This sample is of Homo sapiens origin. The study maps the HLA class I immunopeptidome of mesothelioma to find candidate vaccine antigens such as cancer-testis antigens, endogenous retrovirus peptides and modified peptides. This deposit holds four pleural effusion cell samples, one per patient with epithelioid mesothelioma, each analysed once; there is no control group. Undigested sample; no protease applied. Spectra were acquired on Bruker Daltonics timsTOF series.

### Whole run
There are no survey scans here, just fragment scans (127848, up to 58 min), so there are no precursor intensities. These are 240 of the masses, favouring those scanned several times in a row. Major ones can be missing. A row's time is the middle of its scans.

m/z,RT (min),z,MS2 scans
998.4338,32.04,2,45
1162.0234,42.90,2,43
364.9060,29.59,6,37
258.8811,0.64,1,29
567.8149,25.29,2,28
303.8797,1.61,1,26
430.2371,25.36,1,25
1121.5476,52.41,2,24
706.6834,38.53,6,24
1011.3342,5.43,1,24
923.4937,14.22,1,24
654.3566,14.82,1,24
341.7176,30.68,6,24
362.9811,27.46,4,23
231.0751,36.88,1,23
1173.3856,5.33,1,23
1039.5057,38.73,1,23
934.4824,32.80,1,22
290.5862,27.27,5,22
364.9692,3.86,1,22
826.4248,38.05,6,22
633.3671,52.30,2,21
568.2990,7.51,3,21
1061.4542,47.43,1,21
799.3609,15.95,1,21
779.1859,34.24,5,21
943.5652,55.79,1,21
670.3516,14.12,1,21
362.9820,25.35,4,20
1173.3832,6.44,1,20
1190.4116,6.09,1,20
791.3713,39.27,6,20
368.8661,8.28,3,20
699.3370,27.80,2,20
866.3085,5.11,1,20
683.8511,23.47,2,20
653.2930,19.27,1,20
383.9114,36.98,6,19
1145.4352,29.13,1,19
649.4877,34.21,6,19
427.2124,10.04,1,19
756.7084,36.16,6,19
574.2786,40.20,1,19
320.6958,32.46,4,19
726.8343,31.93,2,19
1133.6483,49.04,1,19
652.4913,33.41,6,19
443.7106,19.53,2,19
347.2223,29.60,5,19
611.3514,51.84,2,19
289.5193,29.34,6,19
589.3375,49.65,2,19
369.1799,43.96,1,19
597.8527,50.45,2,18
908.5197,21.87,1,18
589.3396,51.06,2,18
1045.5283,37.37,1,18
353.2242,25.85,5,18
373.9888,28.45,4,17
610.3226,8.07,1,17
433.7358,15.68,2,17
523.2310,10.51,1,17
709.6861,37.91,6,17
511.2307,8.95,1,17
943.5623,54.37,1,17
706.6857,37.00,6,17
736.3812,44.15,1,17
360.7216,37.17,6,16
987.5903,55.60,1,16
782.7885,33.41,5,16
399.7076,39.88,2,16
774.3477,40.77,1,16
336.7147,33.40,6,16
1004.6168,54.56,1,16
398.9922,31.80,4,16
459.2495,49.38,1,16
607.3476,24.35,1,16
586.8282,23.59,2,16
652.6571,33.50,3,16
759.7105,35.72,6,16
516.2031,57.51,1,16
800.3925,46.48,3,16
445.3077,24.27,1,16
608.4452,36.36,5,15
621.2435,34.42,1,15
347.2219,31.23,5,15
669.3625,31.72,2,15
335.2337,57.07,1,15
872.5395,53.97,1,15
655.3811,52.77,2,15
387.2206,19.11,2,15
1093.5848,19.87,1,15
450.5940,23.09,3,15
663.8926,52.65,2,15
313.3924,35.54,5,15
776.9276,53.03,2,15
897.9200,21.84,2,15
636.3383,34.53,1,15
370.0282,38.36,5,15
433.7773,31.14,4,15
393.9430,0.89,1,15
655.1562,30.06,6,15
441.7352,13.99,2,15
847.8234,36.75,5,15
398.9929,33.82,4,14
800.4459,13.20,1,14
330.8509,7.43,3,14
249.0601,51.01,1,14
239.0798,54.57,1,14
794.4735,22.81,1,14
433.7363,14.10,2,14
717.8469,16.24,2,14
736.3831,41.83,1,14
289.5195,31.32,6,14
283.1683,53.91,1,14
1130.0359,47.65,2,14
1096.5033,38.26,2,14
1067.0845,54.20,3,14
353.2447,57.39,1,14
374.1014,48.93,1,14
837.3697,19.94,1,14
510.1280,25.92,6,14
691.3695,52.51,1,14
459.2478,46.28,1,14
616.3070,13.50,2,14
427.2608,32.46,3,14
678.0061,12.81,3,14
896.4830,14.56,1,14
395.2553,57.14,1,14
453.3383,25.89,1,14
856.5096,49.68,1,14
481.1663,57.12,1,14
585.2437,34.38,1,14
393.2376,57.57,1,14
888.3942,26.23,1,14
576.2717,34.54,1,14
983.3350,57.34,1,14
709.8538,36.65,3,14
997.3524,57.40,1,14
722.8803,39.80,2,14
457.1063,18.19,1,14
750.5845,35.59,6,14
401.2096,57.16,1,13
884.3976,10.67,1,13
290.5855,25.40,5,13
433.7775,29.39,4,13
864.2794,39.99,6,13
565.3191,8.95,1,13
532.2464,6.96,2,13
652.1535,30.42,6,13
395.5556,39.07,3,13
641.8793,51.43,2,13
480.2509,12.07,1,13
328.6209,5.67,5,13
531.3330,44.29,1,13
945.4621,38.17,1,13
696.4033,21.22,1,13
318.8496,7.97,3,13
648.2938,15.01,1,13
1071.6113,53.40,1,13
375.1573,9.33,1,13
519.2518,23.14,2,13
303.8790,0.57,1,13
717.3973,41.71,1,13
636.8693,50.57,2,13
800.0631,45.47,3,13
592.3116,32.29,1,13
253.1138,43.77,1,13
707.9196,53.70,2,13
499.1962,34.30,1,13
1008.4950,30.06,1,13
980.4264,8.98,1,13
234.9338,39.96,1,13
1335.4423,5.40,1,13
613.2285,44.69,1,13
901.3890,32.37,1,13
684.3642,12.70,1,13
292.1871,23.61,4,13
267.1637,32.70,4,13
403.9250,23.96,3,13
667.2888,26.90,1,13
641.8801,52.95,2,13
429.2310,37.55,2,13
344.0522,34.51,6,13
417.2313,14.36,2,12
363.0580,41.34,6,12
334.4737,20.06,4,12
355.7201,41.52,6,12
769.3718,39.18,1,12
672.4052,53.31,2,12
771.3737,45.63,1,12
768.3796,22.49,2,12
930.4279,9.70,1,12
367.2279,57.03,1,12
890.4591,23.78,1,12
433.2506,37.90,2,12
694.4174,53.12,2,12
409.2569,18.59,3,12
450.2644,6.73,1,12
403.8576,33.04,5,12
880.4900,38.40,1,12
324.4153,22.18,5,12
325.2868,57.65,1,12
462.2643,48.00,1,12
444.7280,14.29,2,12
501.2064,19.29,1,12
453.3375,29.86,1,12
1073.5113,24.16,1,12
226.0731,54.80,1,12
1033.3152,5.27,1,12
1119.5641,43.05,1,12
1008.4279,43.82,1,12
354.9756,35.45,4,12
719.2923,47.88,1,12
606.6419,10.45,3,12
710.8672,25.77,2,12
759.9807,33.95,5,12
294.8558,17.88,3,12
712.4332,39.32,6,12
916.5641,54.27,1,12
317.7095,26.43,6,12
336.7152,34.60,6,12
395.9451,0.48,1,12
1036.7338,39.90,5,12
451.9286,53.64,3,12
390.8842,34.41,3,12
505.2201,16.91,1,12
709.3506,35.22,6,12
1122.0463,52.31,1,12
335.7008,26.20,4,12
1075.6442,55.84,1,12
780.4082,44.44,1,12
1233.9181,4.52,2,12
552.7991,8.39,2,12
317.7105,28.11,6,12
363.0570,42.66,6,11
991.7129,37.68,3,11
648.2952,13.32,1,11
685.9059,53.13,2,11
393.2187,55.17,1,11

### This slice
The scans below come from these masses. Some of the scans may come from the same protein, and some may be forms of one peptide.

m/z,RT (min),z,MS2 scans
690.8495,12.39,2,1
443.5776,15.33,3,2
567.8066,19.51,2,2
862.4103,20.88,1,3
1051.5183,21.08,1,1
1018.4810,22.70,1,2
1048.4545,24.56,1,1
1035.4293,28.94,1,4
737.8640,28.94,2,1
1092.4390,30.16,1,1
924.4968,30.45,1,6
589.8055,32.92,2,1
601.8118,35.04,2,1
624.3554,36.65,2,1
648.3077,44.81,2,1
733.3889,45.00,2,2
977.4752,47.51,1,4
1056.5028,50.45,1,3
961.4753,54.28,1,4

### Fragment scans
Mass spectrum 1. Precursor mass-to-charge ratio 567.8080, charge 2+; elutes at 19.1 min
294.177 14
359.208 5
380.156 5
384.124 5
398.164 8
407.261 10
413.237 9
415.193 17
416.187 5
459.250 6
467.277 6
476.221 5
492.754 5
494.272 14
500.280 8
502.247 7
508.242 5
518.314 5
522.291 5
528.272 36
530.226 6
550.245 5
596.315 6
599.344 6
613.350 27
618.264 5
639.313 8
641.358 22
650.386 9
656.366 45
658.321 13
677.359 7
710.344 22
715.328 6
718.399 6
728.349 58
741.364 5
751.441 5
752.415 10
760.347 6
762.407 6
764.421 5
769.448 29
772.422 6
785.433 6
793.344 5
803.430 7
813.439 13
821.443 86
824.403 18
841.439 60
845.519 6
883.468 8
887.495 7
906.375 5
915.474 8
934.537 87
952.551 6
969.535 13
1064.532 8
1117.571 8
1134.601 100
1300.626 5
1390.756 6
Rank 1: AEIGNKDIKF (confident, 99%)
Peaks accounted for: 294.177 = y2, 407.261 = y3, 522.291 = y4, 650.386 = y5, 764.421 = y6, 821.443 = y7, 934.537 = y8, 613.350 = b6, 728.349 = b7, 841.439 = b8, 969.535 = b9, 803.430 = y7-18, 459.250 = y8-17^2, 596.315 = b6-17, 710.344 = b7-18, 824.403 = b8-17, 813.439 = a8, 1134.601 = prec, 415.193 = int. GNKD

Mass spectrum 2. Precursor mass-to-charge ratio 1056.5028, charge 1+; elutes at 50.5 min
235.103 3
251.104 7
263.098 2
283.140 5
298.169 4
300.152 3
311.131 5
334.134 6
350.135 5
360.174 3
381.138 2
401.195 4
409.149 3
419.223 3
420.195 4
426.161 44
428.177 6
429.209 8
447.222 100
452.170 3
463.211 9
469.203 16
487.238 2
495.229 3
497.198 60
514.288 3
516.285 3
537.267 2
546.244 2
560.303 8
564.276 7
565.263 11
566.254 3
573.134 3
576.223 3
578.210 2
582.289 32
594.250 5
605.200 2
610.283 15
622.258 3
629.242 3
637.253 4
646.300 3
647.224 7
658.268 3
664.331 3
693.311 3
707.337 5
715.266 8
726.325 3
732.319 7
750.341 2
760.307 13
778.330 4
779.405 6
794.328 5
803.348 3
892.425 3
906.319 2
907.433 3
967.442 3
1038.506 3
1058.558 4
Rank 1: YFDAIPVTM (confident, 99%)
Peaks accounted for: 251.104 = y2, 447.222 = y4, 560.303 = y5, 311.131 = b2, 426.161 = b3, 497.198 = b4, 610.283 = b5, 707.337 = b6, 907.433 = b8, 429.209 = y4-18, 283.140 = a2, 469.203 = a4, 582.289 = a5, 1038.506 = prec-18, 235.103 = int. FD-28, 263.098 = int. FD, 298.169 = int. PVT, 300.152 = int. DAI, 334.134 = int. FDA

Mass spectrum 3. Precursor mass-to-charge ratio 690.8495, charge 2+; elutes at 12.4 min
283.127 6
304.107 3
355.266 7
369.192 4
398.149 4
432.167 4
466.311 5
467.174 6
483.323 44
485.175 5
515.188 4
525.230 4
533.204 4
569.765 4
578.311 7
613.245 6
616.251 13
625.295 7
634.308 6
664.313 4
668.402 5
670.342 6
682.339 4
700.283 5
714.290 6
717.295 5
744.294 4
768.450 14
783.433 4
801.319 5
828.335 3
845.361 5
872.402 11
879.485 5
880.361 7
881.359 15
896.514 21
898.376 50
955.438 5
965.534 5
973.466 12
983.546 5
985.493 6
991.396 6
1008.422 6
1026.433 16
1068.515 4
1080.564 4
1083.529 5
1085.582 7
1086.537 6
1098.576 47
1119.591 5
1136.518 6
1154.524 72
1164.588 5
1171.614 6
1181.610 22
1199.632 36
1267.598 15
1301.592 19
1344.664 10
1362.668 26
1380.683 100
Rank 1: ILKQPSTQSDTY (confident, 99%)
Peaks accounted for: 283.127 = y2, 398.149 = y3, 485.175 = y4, 613.245 = y5, 714.290 = y6, 801.319 = y7, 898.376 = y8, 1026.433 = y9, 1154.524 = y10, 1267.598 = y11, 634.308 = y11^2, 355.266 = b3, 483.323 = b4, 768.450 = b7, 896.514 = b8, 983.546 = b9, 1098.576 = b10, 1199.632 = b11, 467.174 = y4-18, 880.361 = y8-18, 881.359 = y8-17, 1008.422 = y9-18, 1136.518 = y10-18, 625.295 = y11-18^2, 466.311 = b4-17, 879.485 = b8-17, 965.534 = b9-18, 1080.564 = b10-18, 1181.610 = b11-18, 1171.614 = a11, 682.339 = prec-17^2, 1380.683 = prec, 304.107 = int. SDT, 432.167 = int. TQSD, 616.251 = int. PSTQSD

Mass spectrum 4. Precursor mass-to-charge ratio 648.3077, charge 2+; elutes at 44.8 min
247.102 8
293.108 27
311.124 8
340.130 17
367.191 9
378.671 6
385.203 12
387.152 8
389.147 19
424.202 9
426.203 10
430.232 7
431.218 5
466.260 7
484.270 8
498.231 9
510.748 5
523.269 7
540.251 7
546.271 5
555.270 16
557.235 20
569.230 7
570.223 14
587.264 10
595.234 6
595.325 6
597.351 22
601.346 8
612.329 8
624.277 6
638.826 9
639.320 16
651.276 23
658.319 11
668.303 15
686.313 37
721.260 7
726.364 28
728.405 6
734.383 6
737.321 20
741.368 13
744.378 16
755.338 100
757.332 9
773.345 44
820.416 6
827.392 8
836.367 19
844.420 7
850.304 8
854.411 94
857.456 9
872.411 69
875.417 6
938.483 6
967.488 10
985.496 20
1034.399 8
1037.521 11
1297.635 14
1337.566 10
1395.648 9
Rank 1: QEMPTVSVLEY (confident, 99%)
Peaks accounted for: 311.124 = y2, 424.202 = y3, 523.269 = y4, 389.147 = b3, 686.313 = b6, 773.345 = b7, 872.411 = b8, 985.496 = b9, 293.108 = y2-18, 569.230 = b5-18, 570.223 = b5-17, 668.303 = b6-18, 755.338 = b7-18, 854.411 = b8-18, 967.488 = b9-18, 658.319 = a6, 844.420 = a8, 385.203 = int. PTVS, 484.270 = int. PTVSV, 597.351 = int. PTVSVL

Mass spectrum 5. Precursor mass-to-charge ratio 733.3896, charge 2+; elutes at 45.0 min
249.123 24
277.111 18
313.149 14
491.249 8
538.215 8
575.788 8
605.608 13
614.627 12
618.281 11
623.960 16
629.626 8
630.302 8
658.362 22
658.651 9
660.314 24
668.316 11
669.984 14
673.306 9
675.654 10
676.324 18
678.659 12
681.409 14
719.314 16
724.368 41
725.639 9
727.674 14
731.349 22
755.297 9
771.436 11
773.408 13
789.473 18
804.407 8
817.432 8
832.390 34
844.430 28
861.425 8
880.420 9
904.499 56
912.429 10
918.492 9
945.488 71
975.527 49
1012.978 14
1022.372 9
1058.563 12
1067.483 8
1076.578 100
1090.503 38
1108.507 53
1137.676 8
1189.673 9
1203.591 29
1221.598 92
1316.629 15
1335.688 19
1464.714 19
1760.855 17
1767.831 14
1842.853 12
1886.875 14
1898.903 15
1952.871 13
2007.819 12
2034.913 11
Rank 1: EFITADSSKELLI (confident, 99%)
Peaks accounted for: 789.473 = y7, 904.499 = y8, 975.527 = y9, 1076.578 = y10, 1189.673 = y11, 277.111 = b2, 491.249 = b4, 1108.507 = b10, 1221.598 = b11, 1058.563 = y10-18, 1090.503 = b10-18, 1203.591 = b11-18, 249.123 = a2, 724.368 = prec-18^2

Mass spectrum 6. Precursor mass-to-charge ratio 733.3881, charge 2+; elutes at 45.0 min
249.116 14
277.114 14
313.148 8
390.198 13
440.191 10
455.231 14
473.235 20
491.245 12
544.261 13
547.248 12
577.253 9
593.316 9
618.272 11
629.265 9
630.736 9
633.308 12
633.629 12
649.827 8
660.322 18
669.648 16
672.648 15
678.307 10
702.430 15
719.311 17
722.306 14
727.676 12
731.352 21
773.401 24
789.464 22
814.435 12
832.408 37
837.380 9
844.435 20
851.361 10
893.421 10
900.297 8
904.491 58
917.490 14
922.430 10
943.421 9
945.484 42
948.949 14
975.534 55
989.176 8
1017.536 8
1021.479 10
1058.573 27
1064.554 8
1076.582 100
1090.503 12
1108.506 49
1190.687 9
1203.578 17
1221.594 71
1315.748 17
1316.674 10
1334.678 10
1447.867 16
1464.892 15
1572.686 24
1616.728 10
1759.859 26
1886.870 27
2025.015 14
Same precursor as scan 5 and at about the same time. The peaks in common include that scan's b2, b4, b10, b11, y7, y8, y9 and y10.
Rank 1: EFITADSSKELLI (confident, 99%)
Peaks accounted for: 702.430 = y6, 789.464 = y7, 904.491 = y8, 975.534 = y9, 1076.582 = y10, 277.114 = b2, 390.198 = b3, 491.245 = b4, 851.361 = b8, 1108.506 = b10, 1221.594 = b11, 1334.678 = b12, 1058.573 = y10-18, 473.235 = b4-18, 544.261 = b5-18, 1090.503 = b10-18, 1203.578 = b11-18, 1316.674 = b12-18, 249.116 = a2

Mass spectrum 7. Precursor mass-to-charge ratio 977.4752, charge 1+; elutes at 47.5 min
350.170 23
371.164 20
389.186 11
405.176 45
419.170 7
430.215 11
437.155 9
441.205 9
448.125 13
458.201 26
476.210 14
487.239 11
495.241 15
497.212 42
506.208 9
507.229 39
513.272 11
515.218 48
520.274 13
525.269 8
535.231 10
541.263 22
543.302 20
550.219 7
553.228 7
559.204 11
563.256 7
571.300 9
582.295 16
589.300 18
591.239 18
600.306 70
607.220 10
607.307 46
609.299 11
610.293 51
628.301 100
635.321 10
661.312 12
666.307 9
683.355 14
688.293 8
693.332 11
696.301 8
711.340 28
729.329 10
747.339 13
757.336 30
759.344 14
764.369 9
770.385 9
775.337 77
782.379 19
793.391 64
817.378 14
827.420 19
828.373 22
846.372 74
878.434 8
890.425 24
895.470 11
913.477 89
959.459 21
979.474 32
Rank 1: SPWSGLM(+15.99)AL (confident, 99%)
Peaks accounted for: 350.170 = y3, 520.274 = y5, 607.307 = y6, 793.391 = y7, 890.425 = y8, 371.164 = b3, 458.201 = b4, 515.218 = b5, 628.301 = b6, 775.337 = b7, 846.372 = b8, 543.302 = y6-64, 589.300 = y6-18, 497.212 = b5-18, 610.293 = b6-18, 711.340 = b7-64, 782.379 = b8-64, 600.306 = a6, 747.339 = a7, 913.477 = prec-64, 959.459 = prec-18, 389.186 = int. GLM(+15.99)A, 405.176 = int. SGLM(+15.99), 541.263 = int. PWSGL

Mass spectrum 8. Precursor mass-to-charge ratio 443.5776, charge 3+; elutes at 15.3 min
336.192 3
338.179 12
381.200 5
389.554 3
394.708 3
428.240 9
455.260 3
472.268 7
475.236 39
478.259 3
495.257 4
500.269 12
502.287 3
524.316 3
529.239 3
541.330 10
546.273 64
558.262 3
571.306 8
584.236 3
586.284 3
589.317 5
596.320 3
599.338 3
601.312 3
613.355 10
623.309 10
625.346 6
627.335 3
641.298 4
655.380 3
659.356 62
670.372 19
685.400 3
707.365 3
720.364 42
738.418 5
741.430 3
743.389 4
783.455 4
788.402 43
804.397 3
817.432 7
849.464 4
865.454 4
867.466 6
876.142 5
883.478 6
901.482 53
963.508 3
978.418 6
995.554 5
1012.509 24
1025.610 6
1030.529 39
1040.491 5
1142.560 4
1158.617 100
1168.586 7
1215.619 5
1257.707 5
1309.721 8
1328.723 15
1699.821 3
Rank 1: AVKELELAHRY (confident, 99%)
Peaks accounted for: 338.179 = y2, 475.236 = y3, 546.273 = y4, 659.356 = y5, 788.402 = y6, 394.708 = y6^2, 901.482 = y7, 1030.529 = y8, 1158.617 = y9, 541.330 = b5, 670.372 = b6, 783.455 = b7, 883.478 = y7-18, 1012.509 = y8-18, 571.306 = y9-17^2, 1328.723 = prec, 500.269 = int. KELE

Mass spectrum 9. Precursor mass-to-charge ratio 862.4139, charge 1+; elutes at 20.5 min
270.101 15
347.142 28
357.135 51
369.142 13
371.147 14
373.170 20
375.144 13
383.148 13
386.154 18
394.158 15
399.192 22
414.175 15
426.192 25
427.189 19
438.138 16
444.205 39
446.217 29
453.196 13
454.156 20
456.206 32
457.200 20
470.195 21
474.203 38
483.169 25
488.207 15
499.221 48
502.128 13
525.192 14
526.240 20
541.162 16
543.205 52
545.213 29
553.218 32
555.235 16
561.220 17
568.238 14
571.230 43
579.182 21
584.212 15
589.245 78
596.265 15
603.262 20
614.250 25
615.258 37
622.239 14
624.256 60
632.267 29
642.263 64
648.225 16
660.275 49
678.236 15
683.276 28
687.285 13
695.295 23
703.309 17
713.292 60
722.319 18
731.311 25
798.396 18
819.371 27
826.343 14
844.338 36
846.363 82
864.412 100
Rank 1: SEASVDAAL (confident, 99%)
Peaks accounted for: 375.144 = b4, 474.203 = b5, 589.245 = b6, 660.275 = b7, 731.311 = b8, 357.135 = b4-18, 456.206 = b5-18, 571.230 = b6-18, 642.263 = b7-18, 713.292 = b8-18, 446.217 = a5, 703.309 = a8, 373.170 = int. ASVD

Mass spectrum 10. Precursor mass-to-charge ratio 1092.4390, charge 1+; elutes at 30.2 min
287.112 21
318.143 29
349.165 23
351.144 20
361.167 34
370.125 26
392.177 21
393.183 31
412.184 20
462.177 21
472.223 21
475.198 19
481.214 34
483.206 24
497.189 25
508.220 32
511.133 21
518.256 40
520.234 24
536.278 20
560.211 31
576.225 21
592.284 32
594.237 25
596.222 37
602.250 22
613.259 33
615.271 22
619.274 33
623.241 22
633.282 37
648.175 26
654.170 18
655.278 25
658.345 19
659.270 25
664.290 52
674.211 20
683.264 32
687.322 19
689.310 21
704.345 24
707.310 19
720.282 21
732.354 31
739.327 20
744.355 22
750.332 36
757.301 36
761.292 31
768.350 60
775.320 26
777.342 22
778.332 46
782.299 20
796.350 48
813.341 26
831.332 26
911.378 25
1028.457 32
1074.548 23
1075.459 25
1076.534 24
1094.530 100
Rank 1: GM(+15.99)IYDSLDY (fairly confident, 95%)
Peaks accounted for: 775.320 = y6, 318.143 = b3, 481.214 = b4, 596.222 = b5, 683.264 = b6, 796.350 = b7, 911.378 = b8, 392.177 = y3-18, 594.237 = y5-18, 757.301 = y6-18, 619.274 = b6-64, 732.354 = b7-64, 778.332 = b7-18, 655.278 = a6, 768.350 = a7, 1028.457 = prec-64, 1075.459 = prec-17

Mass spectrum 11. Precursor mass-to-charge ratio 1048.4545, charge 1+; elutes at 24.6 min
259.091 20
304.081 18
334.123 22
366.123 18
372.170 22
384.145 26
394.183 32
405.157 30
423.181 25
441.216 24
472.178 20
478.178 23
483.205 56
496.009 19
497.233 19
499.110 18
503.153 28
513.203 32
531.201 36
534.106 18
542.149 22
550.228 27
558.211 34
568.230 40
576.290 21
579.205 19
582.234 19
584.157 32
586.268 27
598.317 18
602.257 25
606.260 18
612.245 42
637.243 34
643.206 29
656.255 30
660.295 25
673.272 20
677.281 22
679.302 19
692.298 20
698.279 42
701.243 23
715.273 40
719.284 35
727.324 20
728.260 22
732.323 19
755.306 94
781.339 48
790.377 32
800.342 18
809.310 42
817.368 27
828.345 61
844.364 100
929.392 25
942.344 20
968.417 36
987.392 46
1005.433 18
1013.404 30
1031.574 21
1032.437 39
Rank 1: EELENGTAW (fairly confident, 90%)
Peaks accounted for: 677.281 = y6, 790.377 = y7, 259.091 = b2, 372.170 = b3, 844.364 = b8, 531.201 = y5-17, 483.205 = b4-18, 755.306 = b7-18

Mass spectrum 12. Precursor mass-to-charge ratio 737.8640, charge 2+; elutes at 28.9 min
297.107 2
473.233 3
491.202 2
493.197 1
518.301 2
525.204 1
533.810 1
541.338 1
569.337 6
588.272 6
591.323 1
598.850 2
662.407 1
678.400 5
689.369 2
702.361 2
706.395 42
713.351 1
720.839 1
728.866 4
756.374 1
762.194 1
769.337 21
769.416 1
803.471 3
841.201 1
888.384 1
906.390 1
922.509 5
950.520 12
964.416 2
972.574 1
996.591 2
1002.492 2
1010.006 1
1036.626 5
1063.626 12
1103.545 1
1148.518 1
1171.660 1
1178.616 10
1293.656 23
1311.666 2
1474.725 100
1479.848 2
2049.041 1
Rank 1: AVREIHPFIDDY (confident, 99%)
Peaks accounted for: 297.107 = y2, 525.204 = y4, 769.337 = y6, 906.390 = y7, 1148.518 = y9, 702.361 = y11^2, 569.337 = b5, 706.395 = b6, 950.520 = b8, 1178.616 = b10, 1293.656 = b11, 888.384 = y7-18, 689.369 = b6-17, 541.338 = a5, 678.400 = a6, 922.509 = a8, 728.866 = prec-18^2, 1474.725 = prec, 473.233 = int. PFID, 588.272 = int. PFIDD

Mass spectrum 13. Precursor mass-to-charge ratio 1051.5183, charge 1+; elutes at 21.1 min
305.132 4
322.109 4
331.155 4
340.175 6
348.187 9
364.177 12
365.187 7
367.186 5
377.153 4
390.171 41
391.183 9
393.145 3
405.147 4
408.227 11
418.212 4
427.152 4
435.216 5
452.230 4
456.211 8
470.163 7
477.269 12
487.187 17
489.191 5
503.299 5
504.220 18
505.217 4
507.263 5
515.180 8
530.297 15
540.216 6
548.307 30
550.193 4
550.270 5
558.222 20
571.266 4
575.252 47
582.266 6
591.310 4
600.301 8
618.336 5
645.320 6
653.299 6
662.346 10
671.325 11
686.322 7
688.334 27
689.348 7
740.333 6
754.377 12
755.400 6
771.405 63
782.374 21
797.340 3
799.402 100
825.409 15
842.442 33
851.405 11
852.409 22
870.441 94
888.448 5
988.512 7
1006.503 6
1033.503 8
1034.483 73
Rank 1: SLYIANHAY (confident, 99%)
Peaks accounted for: 390.171 = y3, 504.220 = y4, 575.252 = y5, 688.334 = y6, 851.405 = y7, 364.177 = b3, 477.269 = b4, 548.307 = b5, 662.346 = b6, 799.402 = b7, 870.441 = b8, 487.187 = y4-17, 558.222 = y5-17, 671.325 = y6-17, 530.297 = b5-18, 645.320 = b6-17, 782.374 = b7-17, 771.405 = a7, 842.442 = a8, 1033.503 = prec-18, 1034.483 = prec-17, 348.187 = int. YIA, 505.217 = y4 isotope, 689.348 = y6 isotope

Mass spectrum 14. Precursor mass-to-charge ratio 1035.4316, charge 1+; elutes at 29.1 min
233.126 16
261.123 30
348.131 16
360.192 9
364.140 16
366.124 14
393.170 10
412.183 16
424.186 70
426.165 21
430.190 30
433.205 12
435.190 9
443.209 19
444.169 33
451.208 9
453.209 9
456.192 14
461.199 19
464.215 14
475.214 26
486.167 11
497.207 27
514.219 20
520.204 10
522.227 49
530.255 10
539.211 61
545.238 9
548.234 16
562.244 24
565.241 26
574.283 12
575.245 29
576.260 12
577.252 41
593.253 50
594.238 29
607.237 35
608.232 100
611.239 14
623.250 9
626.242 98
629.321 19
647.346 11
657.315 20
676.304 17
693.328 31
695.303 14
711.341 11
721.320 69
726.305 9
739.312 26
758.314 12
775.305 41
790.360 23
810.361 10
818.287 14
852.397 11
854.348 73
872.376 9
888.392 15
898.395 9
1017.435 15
Against scan 10, the neutral mass is about 57.01 Da lighter. Shared peaks include that scan's y6. Moved by the same mass: scan 10's b5 to 539.211 (b4 here), b6 to 626.242 (b5 here).
Rank 1: M(+15.99)IYDSLDY (confident, 99%)
Peaks accounted for: 775.305 = y6, 888.392 = y7, 261.123 = b2, 424.186 = b3, 539.211 = b4, 626.242 = b5, 854.348 = b7, 594.238 = y5-18, 360.192 = b3-64, 475.214 = b4-64, 562.244 = b5-64, 608.232 = b5-18, 721.320 = b6-18, 790.360 = b7-64, 233.126 = a2, 366.124 = int. YDS

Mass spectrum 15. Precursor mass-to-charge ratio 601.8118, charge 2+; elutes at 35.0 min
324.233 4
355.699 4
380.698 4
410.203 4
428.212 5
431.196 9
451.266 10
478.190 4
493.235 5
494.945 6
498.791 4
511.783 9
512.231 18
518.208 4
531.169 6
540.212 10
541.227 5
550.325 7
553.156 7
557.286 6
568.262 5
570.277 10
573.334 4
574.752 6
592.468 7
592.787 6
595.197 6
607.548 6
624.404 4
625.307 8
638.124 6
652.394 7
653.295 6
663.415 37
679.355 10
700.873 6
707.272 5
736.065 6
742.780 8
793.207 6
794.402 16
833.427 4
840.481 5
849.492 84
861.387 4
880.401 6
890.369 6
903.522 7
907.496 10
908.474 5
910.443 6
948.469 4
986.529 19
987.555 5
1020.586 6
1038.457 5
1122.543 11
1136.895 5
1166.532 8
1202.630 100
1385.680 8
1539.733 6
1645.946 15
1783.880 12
Rank 1: SEHWLVRIY (confident, 99%)
Peaks accounted for: 451.266 = y3, 550.325 = y4, 663.415 = y5, 849.492 = y6, 986.529 = y7, 540.212 = b4, 653.295 = b5, 908.474 = b7, 625.307 = a5, 592.787 = prec-18^2, 1202.630 = prec

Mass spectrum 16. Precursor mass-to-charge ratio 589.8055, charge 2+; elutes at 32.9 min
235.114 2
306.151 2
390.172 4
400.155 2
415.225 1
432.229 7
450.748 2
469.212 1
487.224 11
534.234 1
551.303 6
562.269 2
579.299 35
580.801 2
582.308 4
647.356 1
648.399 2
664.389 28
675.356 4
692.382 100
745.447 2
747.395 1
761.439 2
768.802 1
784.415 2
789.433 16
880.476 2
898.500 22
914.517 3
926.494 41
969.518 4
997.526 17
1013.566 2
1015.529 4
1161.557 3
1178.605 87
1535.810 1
Rank 1: RFQFLPHAY (confident, 99%)
Peaks accounted for: 390.172 = y3, 487.224 = y4, 432.229 = b3, 579.299 = b4, 692.382 = b5, 789.433 = b6, 926.494 = b7, 997.526 = b8, 469.212 = y4-18, 562.269 = b4-17, 675.356 = b5-17, 551.303 = a4, 664.389 = a5, 761.439 = a6, 898.500 = a7, 580.801 = prec-18^2, 1178.605 = prec, 235.114 = int. PH, 306.151 = int. PHA

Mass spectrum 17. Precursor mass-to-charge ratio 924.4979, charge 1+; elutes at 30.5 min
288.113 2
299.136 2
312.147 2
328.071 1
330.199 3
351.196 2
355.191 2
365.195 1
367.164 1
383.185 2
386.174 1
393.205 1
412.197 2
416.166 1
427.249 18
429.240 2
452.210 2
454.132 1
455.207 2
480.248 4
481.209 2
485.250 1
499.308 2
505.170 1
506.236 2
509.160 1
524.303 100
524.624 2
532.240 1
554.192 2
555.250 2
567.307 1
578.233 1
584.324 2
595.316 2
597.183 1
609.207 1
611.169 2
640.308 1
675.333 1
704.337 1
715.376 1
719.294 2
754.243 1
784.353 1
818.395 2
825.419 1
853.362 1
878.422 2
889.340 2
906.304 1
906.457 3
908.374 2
Rank 1: AESLPPPTL (confident, 99%)
Peaks accounted for: 330.199 = y3, 427.249 = y4, 524.303 = y5, 288.113 = b3, 595.316 = b6, 383.185 = b4-18, 480.248 = b5-18, 567.307 = a6, 393.205 = int. PPPT

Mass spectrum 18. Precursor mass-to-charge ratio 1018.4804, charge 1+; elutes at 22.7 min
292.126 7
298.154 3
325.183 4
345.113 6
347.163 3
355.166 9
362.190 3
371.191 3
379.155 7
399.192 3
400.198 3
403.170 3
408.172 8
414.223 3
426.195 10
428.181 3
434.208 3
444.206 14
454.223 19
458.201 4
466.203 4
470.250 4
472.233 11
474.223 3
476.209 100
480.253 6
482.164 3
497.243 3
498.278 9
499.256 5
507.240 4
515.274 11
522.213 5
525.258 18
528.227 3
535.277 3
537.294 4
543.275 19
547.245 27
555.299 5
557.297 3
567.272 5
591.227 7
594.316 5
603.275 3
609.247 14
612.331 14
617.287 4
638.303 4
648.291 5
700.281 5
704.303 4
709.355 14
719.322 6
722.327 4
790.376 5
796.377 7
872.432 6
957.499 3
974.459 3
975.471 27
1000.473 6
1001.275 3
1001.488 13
Rank 1: VEAATAPSSW (confident, 99%)
Peaks accounted for: 292.126 = y2, 379.155 = y3, 476.209 = y4, 547.245 = y5, 648.291 = y6, 719.322 = y7, 790.376 = y8, 371.191 = b4, 472.233 = b5, 543.275 = b6, 458.201 = y4-18, 454.223 = b5-18, 525.258 = b6-18, 709.355 = b8-18, 796.377 = b9-18, 515.274 = a6, 1000.473 = prec-18

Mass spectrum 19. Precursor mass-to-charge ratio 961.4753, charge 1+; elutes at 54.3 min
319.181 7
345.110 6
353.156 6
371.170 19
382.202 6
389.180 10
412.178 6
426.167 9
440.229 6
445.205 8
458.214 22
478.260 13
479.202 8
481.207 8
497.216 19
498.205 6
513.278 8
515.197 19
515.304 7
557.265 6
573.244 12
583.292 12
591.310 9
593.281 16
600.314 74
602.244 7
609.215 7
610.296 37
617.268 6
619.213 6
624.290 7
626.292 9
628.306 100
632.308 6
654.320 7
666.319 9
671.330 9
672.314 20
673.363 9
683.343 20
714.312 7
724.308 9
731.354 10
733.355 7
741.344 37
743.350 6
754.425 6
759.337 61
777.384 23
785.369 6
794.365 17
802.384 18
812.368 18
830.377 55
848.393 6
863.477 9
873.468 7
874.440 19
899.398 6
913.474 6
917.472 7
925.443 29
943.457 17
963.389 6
Compared with scan 7, this peptide measures about 16.00 Da lighter. Shared peaks include scan 7's b3 and b6. Moved by the same mass: that scan's b7 to 759.337, b8 to 830.377, y6 to 591.310, y7 to 777.384, y8 to 874.440.
Rank 1: SPWSGLMAL (confident, 99%)
Peaks accounted for: 591.310 = y6, 777.384 = y7, 874.440 = y8, 371.170 = b3, 458.214 = b4, 628.306 = b6, 759.337 = b7, 830.377 = b8, 497.216 = b5-18, 610.296 = b6-18, 741.344 = b7-18, 812.368 = b8-18, 600.314 = a6, 731.354 = a7, 802.384 = a8, 943.457 = prec-18, 389.180 = int. SGLM, 672.314 = int. PWSGLM

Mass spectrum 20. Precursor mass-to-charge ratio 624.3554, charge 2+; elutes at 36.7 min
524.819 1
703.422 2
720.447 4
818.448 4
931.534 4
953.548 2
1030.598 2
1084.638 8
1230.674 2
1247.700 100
Rank 1: AEVLDLRRLY (tentative, 60%)
Peaks accounted for: 720.447 = y5, 953.548 = b8, 703.422 = y5-17, 818.448 = y6-17, 931.534 = y7-17, 1030.598 = y8-17, 524.819 = b9-18^2, 1247.700 = prec

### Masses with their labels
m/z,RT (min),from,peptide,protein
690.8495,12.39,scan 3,ILKQPSTQSDTY,CTR9
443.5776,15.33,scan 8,AVKELELAHRY,CTR9
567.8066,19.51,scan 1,AEIGNKDIKF,STT3B
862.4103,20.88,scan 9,SEASVDAAL,RIPOR1
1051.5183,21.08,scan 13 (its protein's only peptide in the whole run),SLYIANHAY,ALDOC (rests on one peptide)
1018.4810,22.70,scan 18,VEAATAPSSW,PEX39
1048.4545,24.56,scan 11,EELENGTAW,RIPOR1
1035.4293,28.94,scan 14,M(+15.99)IYDSLDY,RPS24
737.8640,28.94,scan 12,AVREIHPFIDDY,POLR1A
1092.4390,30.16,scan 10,GM(+15.99)IYDSLDY,RPS24
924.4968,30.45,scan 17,AESLPPPTL,PEX39
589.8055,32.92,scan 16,RFQFLPHAY,POLR1A
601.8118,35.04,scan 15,SEHWLVRIY,STT3B
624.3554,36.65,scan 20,AEVLDLRRLY (uncertain),"POLR1A, if the peptide is right"
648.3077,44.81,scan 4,QEMPTVSVLEY,PATL1
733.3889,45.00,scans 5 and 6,EFITADSSKELLI,RNMT
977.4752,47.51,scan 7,SPWSGLM(+15.99)AL,STT3B
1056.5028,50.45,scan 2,YFDAIPVTM,LPCAT1
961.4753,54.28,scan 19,SPWSGLMAL,STT3B

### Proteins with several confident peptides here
- Scans 1, 7, 15 and 19: 3 peptides of Dolichyl-diphosphooligosaccharide--protein glycosyltransferase subunit STT3B (STT3B, Q8TCJ2). These scans cover residues 18-26, 744-753 and 762-770 of its 826 residues.
- Scans 3 and 8: 2 peptides of RNA polymerase-associated protein CTR9 homolog (CTR9, Q6PD62). These scans cover residues 591-602 and 782-792 of its 1173 residues.
- Scans 9 and 11: 2 peptides of Rho family-interacting cell polarization regulator 1 (RIPOR1, Q6ZS17). These scans cover residues 371-379 and 456-464 of its 1223 residues.
- Scans 10 and 14: 2 peptides of Small ribosomal subunit protein eS24 (RPS24, P62847). These scans cover residues 73-81 of its 133 residues.
- Scans 12 and 16: 2 peptides of DNA-directed RNA polymerase I subunit RPA1 (POLR1A, O95602). These scans cover residues 1318-1326 and 1504-1515 of its 1720 residues. Scan 20 may belong here too.
- Scans 17 and 18: 2 peptides of Peroxisomal biogenesis factor 39 (PEX39, Q5I0X4). These scans cover residues 67-75 and 87-96 of its 101 residues.